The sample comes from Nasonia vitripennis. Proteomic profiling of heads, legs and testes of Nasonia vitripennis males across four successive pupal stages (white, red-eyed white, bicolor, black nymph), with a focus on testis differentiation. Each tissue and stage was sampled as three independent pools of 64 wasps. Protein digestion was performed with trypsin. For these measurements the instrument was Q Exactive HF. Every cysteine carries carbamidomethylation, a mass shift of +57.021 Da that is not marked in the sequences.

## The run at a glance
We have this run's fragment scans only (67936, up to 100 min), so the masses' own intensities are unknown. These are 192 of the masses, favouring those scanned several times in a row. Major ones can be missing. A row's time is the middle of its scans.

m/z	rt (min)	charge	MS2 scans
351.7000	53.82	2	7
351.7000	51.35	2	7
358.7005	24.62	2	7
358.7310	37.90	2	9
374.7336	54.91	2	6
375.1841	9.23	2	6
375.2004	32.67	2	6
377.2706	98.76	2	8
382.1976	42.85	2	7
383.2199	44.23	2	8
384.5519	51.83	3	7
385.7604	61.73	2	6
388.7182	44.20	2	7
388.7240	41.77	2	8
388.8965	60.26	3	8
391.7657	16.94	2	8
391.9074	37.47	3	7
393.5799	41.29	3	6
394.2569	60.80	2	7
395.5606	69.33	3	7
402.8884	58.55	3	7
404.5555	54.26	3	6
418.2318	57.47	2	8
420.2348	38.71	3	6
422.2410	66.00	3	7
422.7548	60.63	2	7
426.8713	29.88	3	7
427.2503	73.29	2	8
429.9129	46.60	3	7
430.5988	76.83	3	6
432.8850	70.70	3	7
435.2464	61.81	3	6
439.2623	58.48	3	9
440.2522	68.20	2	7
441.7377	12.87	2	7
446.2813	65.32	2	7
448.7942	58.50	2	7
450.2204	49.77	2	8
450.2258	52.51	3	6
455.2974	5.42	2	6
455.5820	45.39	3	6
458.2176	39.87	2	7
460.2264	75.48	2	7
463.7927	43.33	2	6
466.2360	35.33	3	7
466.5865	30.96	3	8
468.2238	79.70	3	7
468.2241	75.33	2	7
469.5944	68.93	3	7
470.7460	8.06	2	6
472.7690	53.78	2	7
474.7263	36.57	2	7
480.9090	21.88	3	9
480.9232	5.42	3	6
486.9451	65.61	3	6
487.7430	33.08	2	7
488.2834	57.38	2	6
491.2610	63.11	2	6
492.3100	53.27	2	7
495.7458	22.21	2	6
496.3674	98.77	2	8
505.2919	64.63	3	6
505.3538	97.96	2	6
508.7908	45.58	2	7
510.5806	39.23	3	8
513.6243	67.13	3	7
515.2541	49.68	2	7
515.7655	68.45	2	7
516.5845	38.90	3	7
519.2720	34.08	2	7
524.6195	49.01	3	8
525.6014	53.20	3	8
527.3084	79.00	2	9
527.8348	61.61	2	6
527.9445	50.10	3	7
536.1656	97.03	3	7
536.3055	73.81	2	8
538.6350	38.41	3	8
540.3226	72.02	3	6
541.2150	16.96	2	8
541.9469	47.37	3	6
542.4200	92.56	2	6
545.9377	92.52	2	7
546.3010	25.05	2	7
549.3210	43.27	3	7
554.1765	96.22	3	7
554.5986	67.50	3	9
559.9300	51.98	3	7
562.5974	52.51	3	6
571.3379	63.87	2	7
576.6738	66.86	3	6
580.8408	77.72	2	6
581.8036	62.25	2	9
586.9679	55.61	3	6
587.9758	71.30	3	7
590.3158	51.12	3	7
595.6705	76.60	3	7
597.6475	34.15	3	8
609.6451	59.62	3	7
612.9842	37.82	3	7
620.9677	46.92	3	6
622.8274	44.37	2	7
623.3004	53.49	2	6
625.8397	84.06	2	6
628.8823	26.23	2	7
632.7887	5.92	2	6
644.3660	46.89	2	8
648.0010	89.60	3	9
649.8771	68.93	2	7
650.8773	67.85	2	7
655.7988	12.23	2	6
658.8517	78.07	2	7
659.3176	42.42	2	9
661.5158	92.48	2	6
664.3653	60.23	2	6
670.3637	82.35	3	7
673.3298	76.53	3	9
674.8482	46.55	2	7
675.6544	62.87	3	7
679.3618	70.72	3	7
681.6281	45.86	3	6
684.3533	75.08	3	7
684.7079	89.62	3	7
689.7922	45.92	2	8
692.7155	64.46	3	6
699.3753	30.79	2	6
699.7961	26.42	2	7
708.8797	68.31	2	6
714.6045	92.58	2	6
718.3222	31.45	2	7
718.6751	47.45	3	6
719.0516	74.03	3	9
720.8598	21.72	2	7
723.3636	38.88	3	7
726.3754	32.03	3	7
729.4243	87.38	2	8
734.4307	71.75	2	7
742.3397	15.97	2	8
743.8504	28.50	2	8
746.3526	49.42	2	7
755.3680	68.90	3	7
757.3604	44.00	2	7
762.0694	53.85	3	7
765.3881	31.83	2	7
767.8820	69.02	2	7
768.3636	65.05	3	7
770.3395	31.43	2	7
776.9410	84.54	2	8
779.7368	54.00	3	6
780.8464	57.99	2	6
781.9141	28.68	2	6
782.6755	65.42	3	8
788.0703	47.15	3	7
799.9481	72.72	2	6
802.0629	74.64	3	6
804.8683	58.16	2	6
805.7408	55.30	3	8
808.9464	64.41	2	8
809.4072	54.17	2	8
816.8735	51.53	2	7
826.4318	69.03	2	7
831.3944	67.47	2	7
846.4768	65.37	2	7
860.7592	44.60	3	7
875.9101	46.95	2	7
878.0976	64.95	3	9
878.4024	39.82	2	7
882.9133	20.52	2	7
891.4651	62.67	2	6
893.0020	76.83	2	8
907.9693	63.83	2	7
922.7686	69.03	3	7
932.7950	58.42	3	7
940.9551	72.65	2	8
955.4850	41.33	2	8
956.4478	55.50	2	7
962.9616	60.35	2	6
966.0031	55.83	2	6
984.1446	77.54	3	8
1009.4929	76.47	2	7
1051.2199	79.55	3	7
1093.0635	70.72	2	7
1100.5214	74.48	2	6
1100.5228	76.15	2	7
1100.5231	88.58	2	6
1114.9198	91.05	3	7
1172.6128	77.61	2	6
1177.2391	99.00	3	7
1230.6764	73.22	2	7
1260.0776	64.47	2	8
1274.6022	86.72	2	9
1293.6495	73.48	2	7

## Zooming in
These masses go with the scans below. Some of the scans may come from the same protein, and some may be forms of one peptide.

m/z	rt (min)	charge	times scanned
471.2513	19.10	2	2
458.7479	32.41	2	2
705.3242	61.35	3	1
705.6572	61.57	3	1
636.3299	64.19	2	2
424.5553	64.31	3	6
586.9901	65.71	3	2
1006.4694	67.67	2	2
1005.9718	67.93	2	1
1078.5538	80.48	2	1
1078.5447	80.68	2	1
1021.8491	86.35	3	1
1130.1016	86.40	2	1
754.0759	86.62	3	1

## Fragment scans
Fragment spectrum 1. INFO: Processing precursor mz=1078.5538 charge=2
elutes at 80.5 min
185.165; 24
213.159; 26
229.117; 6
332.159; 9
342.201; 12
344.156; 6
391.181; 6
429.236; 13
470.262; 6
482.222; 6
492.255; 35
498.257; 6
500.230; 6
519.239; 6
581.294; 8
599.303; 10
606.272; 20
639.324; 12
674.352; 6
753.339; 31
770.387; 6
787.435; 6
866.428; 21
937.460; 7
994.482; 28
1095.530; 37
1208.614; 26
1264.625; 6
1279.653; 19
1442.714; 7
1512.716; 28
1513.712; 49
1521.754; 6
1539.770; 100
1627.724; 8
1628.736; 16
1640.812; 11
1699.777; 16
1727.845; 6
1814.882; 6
ID: LVESSTPYALTGAIFSQDEK
Chance of being right: 0.90
Fragment annotation:
1539.770	y(14)
1095.530	y(10)
753.339	y(6)
994.482	y(9)
1208.614	y(11)
213.159	b(2)
185.165	a(2)
866.428	y(7)
606.272	y(5)
1279.653	y(12)
429.236	b(4)
342.201	b(3)
1640.812	y(15)
599.303	b(6)-H2O
332.159	internal PYA
1442.714	y(13)
937.460	y(8)
391.181	y(3)
519.239	y(4)
229.117	internal VE
1521.754	y(14)-H2O
770.387	y(14)++
498.257	b(5)-H2O
1727.845	y(16)
1814.882	y(17)

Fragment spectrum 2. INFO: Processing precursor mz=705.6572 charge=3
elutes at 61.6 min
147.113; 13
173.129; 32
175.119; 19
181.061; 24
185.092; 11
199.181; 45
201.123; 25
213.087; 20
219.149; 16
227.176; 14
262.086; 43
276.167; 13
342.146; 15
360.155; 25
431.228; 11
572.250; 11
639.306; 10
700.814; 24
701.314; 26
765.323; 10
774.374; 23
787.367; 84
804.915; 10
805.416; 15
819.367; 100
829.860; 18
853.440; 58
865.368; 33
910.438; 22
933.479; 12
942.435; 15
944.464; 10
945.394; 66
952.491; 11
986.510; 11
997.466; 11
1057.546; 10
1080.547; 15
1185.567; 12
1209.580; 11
ID: ETFVPLREYDYEYM[Oxidation]RS isolated at M+1
Chance of being right: 0.60
Fragment annotation:
819.367	y(12)++
787.367	y(12)-CH4SO++
360.155	b(3)-H2O
910.438	y(14)-CH4SO++
213.087	b(2)-H2O
942.435	y(14)++
342.146	y(5)-H2O++
572.250	y(4)

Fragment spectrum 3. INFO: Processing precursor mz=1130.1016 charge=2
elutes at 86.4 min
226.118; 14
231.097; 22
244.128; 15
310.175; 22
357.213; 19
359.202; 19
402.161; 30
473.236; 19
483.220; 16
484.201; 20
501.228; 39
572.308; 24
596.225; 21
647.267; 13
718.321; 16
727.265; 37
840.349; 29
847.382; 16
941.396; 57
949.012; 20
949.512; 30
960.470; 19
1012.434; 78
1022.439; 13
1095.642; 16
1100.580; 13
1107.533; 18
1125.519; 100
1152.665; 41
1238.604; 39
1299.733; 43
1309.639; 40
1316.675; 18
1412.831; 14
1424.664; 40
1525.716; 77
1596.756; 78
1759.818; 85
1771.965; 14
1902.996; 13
ID: DKIMTEEIFGPVLTIYVYK
Chance of being right: 0.98
Fragment annotation:
1299.733	y(11)
1152.665	y(10)
572.308	y(4)
310.175	y(2)
960.470	b(8)
357.213	b(3)
1107.533	b(9)
1095.642	y(9)
847.382	b(7)
244.128	b(2)
226.118	b(2)-H2O
1771.965	y(15)
1412.831	y(12)
1902.996	y(16)
Likely also present: TEGNVYATDAILATIMCCTR (2+), giving b(2) 231.097, b(4) 402.161, b(5) 501.228, y(4) 596.225, y(5) 727.265, y(6) 840.349, y(7) 941.396, y(8) 1012.434, b(10) 1022.439, y(9) 1125.519, y(10) 1238.604, y(11) 1309.639, y(12) 1424.664, y(13) 1525.716, y(14) 1596.756, y(15) 1759.818

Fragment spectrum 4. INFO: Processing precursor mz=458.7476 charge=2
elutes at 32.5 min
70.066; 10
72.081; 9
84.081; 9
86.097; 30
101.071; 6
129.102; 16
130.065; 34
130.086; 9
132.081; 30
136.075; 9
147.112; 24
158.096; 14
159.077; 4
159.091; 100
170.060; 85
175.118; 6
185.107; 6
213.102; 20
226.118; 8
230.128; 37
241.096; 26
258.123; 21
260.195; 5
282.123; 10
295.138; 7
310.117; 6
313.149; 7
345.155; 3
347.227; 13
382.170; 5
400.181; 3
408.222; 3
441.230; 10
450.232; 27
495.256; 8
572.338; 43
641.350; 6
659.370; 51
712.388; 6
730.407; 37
ID: WASPQSIK
Chance of being right: 0.99
Fragment annotation:
159.091	Imm-W
659.370	y(6)
572.338	y(5)
730.407	y(7)
230.128	a(2)
86.097	Imm-L/I
450.232	precursor-NH3++
147.112	y(1)
258.123	b(2)
129.102	y(1)-H2O
347.227	y(3)
70.066	Imm-P
130.086	y(1)-NH3
84.081	Imm-K-NH3
226.118	internal PQ
295.138	internal SPQ-H2O
313.149	internal SPQ
101.071	Imm-Q
260.195	y(2)
159.077	internal AS
400.181	internal SPQS
345.155	b(3)

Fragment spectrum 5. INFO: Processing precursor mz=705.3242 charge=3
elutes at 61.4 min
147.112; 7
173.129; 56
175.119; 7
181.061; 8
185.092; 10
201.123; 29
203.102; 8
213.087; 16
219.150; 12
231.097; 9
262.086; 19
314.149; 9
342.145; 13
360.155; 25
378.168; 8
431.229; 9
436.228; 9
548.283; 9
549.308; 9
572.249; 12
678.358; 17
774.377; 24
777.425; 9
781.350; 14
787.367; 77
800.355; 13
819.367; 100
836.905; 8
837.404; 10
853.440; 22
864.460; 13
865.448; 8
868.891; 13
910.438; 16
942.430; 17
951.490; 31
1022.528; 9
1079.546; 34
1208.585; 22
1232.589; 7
ID: ETFVPLREYDYEYM[Oxidation]RS
Chance of being right: 0.90
Fragment annotation:
819.367	y(12)++
787.367	y(12)-CH4SO++
360.155	b(3)-H2O
774.377	internal PLREYD
942.430	y(14)++
213.087	b(2)-H2O
910.438	y(14)-CH4SO++
800.355	y(6)-CH4SO
868.891	y(13)++
342.145	y(5)-H2O++
572.249	y(4)
837.404	y(13)-CH4SO++ isotope
231.097	b(2)
836.905	y(13)-CH4SO++
203.102	a(2)
378.168	b(3)
1232.589	b(10)-H2O

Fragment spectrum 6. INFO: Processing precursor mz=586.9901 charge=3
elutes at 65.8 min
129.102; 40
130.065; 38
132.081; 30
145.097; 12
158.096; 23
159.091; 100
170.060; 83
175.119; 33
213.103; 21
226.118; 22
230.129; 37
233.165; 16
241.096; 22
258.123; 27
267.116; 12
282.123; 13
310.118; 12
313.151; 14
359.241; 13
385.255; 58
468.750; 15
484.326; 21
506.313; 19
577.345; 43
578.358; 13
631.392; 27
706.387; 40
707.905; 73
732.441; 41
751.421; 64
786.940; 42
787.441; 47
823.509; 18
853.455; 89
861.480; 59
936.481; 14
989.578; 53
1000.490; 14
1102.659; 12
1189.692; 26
Against scan 4, the neutral mass is about 842.47 Da heavier. Recurring here: that scan's b(2). Moved by the same mass: scan 4's y(1) to 989.578 (y(8) here), y(2) to 1102.659 (y(9) here), y(3) to 1189.692 (y(10) here).
ID: WASPQSIKETFVPLR
Chance of being right: 0.99
Fragment annotation:
159.091	Imm-W
707.905	y(12)++
751.421	y(13)++
861.480	y(7)
385.255	y(3)
989.578	y(8)
787.441	y(14)++ isotope
786.940	y(14)++
732.441	y(6)
230.129	a(2)
175.119	y(1)
258.123	b(2)
631.392	y(5)
1189.692	y(10)
226.118	internal PQ
484.326	y(4)
313.151	internal SPQ
1102.659	y(9)
Likely also present: ATM[Oxidation]FEAFLAR (2+), giving y(3) 359.241, y(5) 577.345, y(6) 706.387, y(7) 853.455, y(8) 1000.490

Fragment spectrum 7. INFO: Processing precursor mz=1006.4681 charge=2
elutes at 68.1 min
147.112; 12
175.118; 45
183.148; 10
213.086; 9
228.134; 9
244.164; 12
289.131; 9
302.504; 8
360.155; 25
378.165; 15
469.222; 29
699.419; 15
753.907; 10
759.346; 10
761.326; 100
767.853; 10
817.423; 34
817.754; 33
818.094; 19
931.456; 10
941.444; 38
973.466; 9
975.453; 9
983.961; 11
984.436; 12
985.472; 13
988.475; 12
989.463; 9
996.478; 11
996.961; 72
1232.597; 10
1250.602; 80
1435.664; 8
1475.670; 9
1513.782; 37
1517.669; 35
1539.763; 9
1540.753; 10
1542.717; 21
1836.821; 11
ID: ETFVPLREYDYEYMR isolated at M+1
Chance of being right: 0.90
Fragment annotation:
761.326	y(5)
1250.602	b(10)
996.961	precursor-H2O++
175.118	y(1)
941.444	y(14)++
1517.669	y(11)-NH3
469.222	y(3)
360.155	b(3)-H2O
1542.717	b(12)
378.165	b(3)
1836.821	b(14)
759.346	y(11)-NH3++
767.853	y(11)++
1232.597	b(10)-H2O
213.086	b(2)-H2O
289.131	y(2)-NH3

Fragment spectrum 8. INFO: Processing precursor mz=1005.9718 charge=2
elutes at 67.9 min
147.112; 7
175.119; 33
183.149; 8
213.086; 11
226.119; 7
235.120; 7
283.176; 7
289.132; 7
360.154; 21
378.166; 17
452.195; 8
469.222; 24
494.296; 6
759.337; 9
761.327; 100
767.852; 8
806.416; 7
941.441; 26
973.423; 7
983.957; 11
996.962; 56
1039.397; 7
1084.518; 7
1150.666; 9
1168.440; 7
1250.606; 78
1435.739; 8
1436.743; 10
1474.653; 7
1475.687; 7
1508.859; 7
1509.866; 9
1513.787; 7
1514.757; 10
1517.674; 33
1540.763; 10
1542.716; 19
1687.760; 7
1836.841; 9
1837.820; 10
Compared with scan 5, this peptide measures about 103.02 Da lighter. Recurring here: that scan's b(3). Moved by the same mass, divided by the ion's charge: that scan's y(4) to 469.222 (y(3) here), y(12)++ to 767.852 (y(11)++ here).
ID: ETFVPLREYDYEYMR
Chance of being right: 0.99
Fragment annotation:
761.327	y(5)
1250.606	b(10)
996.962	precursor-H2O++
175.119	y(1)
1517.674	y(11)-NH3
941.441	y(14)++
469.222	y(3)
360.154	b(3)-H2O
1542.716	b(12)
378.166	b(3)
213.086	b(2)-H2O
759.337	y(11)-NH3++
452.195	y(3)-NH3
767.852	y(11)++
289.132	y(2)-NH3
1687.760	b(13)-H2O

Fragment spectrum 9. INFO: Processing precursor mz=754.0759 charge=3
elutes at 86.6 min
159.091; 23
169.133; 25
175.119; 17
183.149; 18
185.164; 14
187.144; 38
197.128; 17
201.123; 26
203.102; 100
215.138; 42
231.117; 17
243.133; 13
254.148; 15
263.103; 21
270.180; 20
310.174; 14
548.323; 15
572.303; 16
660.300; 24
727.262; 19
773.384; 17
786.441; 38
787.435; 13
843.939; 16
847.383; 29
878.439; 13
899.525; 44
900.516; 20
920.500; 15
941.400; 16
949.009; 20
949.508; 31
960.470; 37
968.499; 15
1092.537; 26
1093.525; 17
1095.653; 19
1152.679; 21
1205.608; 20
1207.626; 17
ID: DKIMTEEIFGPVLTIYVYK isolated at M+1
Chance of being right: 0.90
Fragment annotation:
899.525	y(7)
786.441	y(6)
960.470	b(8)
847.383	b(7)
1152.679	y(10)
1095.653	y(9)
572.303	y(4)
548.323	y(9)++
254.148	internal GPV
310.174	y(2)

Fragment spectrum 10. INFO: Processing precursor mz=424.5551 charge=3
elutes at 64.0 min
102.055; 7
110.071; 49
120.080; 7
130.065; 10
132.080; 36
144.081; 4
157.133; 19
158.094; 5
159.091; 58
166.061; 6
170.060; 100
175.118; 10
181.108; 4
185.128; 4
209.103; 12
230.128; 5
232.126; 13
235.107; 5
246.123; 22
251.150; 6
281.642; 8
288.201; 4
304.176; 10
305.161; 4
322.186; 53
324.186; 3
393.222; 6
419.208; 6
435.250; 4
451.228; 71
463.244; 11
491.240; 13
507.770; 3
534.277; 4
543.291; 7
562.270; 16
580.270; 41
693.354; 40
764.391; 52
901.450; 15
ID: WAIHALEEFR
Chance of being right: 0.99
Fragment annotation:
451.228	y(3)
159.091	Imm-W
322.186	y(2)
764.391	y(6)
110.071	Imm-H
580.270	y(4)
693.354	y(5)
157.133	internal AI-CO
901.450	y(7)
209.103	internal HA
304.176	y(2)-H2O
175.118	y(1)
543.291	y(9)++
102.055	Imm-E
120.080	Imm-F
251.150	internal IH
393.222	internal AIHA
230.128	a(2)
158.094	y(1)-NH3
181.108	internal HA-CO
185.128	internal AI
305.161	y(2)-NH3
507.770	y(8)++

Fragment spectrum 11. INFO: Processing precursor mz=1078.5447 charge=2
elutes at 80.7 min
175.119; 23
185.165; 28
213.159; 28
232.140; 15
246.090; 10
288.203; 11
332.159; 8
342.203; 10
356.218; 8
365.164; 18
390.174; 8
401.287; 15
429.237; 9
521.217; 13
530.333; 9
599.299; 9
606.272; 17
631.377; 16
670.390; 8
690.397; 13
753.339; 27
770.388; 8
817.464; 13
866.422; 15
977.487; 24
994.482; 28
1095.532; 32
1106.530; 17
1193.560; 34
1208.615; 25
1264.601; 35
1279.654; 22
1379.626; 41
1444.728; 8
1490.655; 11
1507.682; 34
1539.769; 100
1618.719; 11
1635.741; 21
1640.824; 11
Same precursor as scan 1 and at about the same time. Recurring here: that scan's y(7), y(9), y(10), y(11), y(12), y(14), y(14)++ and y(15).
ID: LVESSTPYALTGAIFSQDEK
Chance of being right: 0.99
Fragment annotation:
1539.769	y(14)
1095.532	y(10)
994.482	y(9)
213.159	b(2)
185.165	a(2)
753.339	y(6)
1208.615	y(11)
1279.654	y(12)
606.272	y(5)
866.422	y(7)
1640.824	y(15)
342.203	b(3)
429.237	b(4)
599.299	b(6)-H2O
332.159	internal PYA
770.388	y(14)++
Likely also present: MGGFQQQDASECWTELIR (2+), giving y(1) 175.119, b(3) 246.090, y(2) 288.203, y(3) 401.287, b(5) 521.217, y(4) 530.333, y(5) 631.377, y(7) 977.487, y(8) 1106.530, y(9) 1193.560, y(10) 1264.601, y(11) 1379.626, y(12) 1507.682, y(13) 1635.741

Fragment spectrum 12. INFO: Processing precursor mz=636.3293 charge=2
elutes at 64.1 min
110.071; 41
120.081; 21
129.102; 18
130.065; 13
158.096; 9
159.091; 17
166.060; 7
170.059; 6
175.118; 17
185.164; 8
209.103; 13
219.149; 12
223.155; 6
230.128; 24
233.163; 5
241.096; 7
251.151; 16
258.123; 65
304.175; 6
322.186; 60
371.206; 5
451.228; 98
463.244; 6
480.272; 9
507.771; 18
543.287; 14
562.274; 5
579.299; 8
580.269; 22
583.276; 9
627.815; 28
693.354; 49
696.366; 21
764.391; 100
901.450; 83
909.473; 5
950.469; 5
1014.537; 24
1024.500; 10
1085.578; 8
The same neutral mass as scan 10, in a different charge state and at about the same time. Shared peaks include scan 10's y(2), y(3), y(4), y(5), y(6), y(7), y(8)++ and y(9)++.
ID: WAIHALEEFR
Chance of being right: 0.99
Fragment annotation:
764.391	y(6)
451.228	y(3)
901.450	y(7)
258.123	b(2)
322.186	y(2)
693.354	y(5)
110.071	Imm-H
627.815	precursor-NH3++
1014.537	y(8)
230.128	a(2)
580.269	y(4)
120.081	Imm-F
507.771	y(8)++
159.091	Imm-W
175.118	y(1)
251.151	internal IH
543.287	y(9)++
209.103	internal HA
1085.578	y(9)
579.299	b(5)
304.175	y(2)-H2O
223.155	internal IH-CO
950.469	b(8)
371.206	b(3)

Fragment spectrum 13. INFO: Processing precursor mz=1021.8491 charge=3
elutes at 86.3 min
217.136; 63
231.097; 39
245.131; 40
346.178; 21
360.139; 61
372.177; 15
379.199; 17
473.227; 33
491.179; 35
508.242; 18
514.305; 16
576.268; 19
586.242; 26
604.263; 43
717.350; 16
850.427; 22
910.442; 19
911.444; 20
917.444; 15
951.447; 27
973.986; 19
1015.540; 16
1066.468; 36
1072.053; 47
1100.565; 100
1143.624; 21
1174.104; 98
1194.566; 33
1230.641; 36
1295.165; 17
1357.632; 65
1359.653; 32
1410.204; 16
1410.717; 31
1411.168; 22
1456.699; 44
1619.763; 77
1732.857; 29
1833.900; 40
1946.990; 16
ID: IMTEEIFGPVLTIYVYKDTNLDETMK
Chance of being right: 0.99
Fragment annotation:
1100.565	y(19)++
1174.104	y(20)++
1619.763	y(13)
1357.632	y(11)
217.136	a(2)
360.139	internal TEE
1072.053	y(18)++
1456.699	y(12)
604.263	b(5)
245.131	b(2)
1833.900	y(15)
231.097	internal TE
1066.468	y(9)
1230.641	b(11)
491.179	internal MTEE
1194.566	y(10)
473.227	internal TEEI
1410.717	y(24)++ isotope
1732.857	y(14)
951.447	y(8)
346.178	b(3)
576.268	a(5)
973.986	y(16)++
508.242	y(4)
379.199	y(3)
1295.165	y(22)++
717.350	b(6)
1410.204	y(24)++
1946.990	y(16)
372.177	internal EEI
917.444	y(15)++

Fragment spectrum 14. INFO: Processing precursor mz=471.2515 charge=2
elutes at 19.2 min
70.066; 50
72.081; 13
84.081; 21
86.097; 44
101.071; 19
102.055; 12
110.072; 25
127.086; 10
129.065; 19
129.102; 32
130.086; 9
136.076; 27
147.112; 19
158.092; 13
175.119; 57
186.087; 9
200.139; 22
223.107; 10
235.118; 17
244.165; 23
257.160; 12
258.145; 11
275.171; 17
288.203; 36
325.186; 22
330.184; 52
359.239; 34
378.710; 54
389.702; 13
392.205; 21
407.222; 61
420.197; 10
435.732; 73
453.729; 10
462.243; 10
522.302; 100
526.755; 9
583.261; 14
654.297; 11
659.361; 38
ID: AGGPHYALR
Chance of being right: 0.99
Fragment annotation:
522.302	y(4)
435.732	y(8)++
407.222	y(7)++
175.119	y(1)
378.710	y(6)++
330.184	y(5)++
70.066	Imm-P
86.097	Imm-L/I
659.361	y(5)
288.203	y(2)
359.239	y(3)
136.076	Imm-Y
110.072	Imm-H
392.205	a(5)
129.065	b(2)
101.071	a(2)
235.118	internal PH
583.261	b(6)
158.092	a(3)
654.297	b(7)
420.197	b(5)
462.243	precursor-H2O++
186.087	b(3)

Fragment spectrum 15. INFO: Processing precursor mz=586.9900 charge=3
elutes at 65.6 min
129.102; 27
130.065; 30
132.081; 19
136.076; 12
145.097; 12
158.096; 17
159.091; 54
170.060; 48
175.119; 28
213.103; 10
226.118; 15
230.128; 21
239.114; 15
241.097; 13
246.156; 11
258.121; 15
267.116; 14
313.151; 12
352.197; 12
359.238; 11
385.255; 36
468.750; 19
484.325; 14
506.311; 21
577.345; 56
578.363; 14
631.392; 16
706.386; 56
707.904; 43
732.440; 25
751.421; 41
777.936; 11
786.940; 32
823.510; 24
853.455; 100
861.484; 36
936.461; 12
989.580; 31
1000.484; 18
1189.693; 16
Same precursor as scan 6 and at about the same time. The peaks in common include that scan's y(5), y(6), y(7), y(8), y(10), y(12)++, y(13)++ and y(14)++.
ID: WASPQSIKETFVPLR
Chance of being right: 0.99
Fragment annotation:
159.091	Imm-W
707.904	y(12)++
751.421	y(13)++
385.255	y(3)
861.484	y(7)
786.940	y(14)++
989.580	y(8)
175.119	y(1)
732.440	y(6)
230.128	a(2)
1189.693	y(10)
631.392	y(5)
258.121	b(2)
226.118	internal PQ
484.325	y(4)
313.151	internal SPQ
777.936	y(14)-H2O++
Likely also present: ATM[Oxidation]FEAFLAR (2+), giving y(2) 246.156, y(3) 359.238, y(4) 506.311, y(5) 577.345, y(6) 706.386, y(7) 853.455

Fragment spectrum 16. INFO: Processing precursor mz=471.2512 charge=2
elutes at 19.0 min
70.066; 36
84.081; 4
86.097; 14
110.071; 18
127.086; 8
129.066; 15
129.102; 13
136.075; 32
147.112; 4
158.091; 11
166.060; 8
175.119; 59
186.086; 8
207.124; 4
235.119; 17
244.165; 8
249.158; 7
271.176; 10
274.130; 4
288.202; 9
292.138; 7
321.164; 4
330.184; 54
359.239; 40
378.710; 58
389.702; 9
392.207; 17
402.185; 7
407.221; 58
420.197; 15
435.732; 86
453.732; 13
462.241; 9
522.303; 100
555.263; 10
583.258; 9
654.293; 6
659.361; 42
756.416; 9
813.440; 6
Same precursor as scan 14 and at about the same time. The peaks in common include scan 14's y(2), y(3), y(4), y(5), y(5)++, y(6)++, y(7)++ and y(8)++.
ID: AGGPHYALR
Chance of being right: 0.99
Fragment annotation:
522.303	y(4)
435.732	y(8)++
175.119	y(1)
407.221	y(7)++
378.710	y(6)++
330.184	y(5)++
659.361	y(5)
359.239	y(3)
70.066	Imm-P
136.075	Imm-Y
110.071	Imm-H
392.207	a(5)
235.119	internal PH
129.066	b(2)
420.197	b(5)
86.097	Imm-L/I
158.091	a(3)
555.263	a(6)
271.176	y(2)-NH3
288.202	y(2)
756.416	y(6)
462.241	precursor-H2O++
583.258	b(6)
186.086	b(3)
292.138	internal GPH
402.185	b(5)-H2O
813.440	y(7)
654.293	b(7)
207.124	internal PH-CO

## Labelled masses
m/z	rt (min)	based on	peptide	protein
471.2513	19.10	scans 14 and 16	AGGPHYALR	Multifunctional fusion protein (A0A7M7LJ07)
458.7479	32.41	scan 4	WASPQSIK	Multifunctional fusion protein (A0A7M7LJ07)
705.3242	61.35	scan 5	ETFVPLREYDYEYM[Oxidation]RS	Multifunctional fusion protein (A0A7M7LJ07)
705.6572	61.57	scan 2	ETFVPLREYDYEYM[Oxidation]RS isolated at M+1 (uncertain)	Multifunctional fusion protein (A0A7M7LJ07), if the peptide is right
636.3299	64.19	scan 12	WAIHALEEFR	Multifunctional fusion protein (A0A7M7LJ07)
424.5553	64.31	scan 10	WAIHALEEFR	Multifunctional fusion protein (A0A7M7LJ07)
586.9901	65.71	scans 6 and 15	WASPQSIKETFVPLR	Multifunctional fusion protein (A0A7M7LJ07)
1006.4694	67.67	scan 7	ETFVPLREYDYEYMR isolated at M+1	Multifunctional fusion protein (A0A7M7LJ07)
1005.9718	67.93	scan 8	ETFVPLREYDYEYMR	Multifunctional fusion protein (A0A7M7LJ07)
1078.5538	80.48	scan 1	LVESSTPYALTGAIFSQDEK	Multifunctional fusion protein (A0A7M7LJ07)
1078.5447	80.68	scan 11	LVESSTPYALTGAIFSQDEK	Multifunctional fusion protein (A0A7M7LJ07)
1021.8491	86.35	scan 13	IMTEEIFGPVLTIYVYKDTNLDETMK	Multifunctional fusion protein (A0A7M7LJ07)
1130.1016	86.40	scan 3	DKIMTEEIFGPVLTIYVYK	Multifunctional fusion protein (A0A7M7LJ07)
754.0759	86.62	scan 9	DKIMTEEIFGPVLTIYVYK isolated at M+1	Multifunctional fusion protein (A0A7M7LJ07)

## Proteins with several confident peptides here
- Scans 1, 3, 4, 5, 6, 7, 8, 9, 10, 11, 12, 13, 14, 15 and 16: 9 peptides of Multifunctional fusion protein (A0A7M7LJ07). These scans cover residues 445-502 and 536-568 of its 568 residues. Scan 2 may belong here too.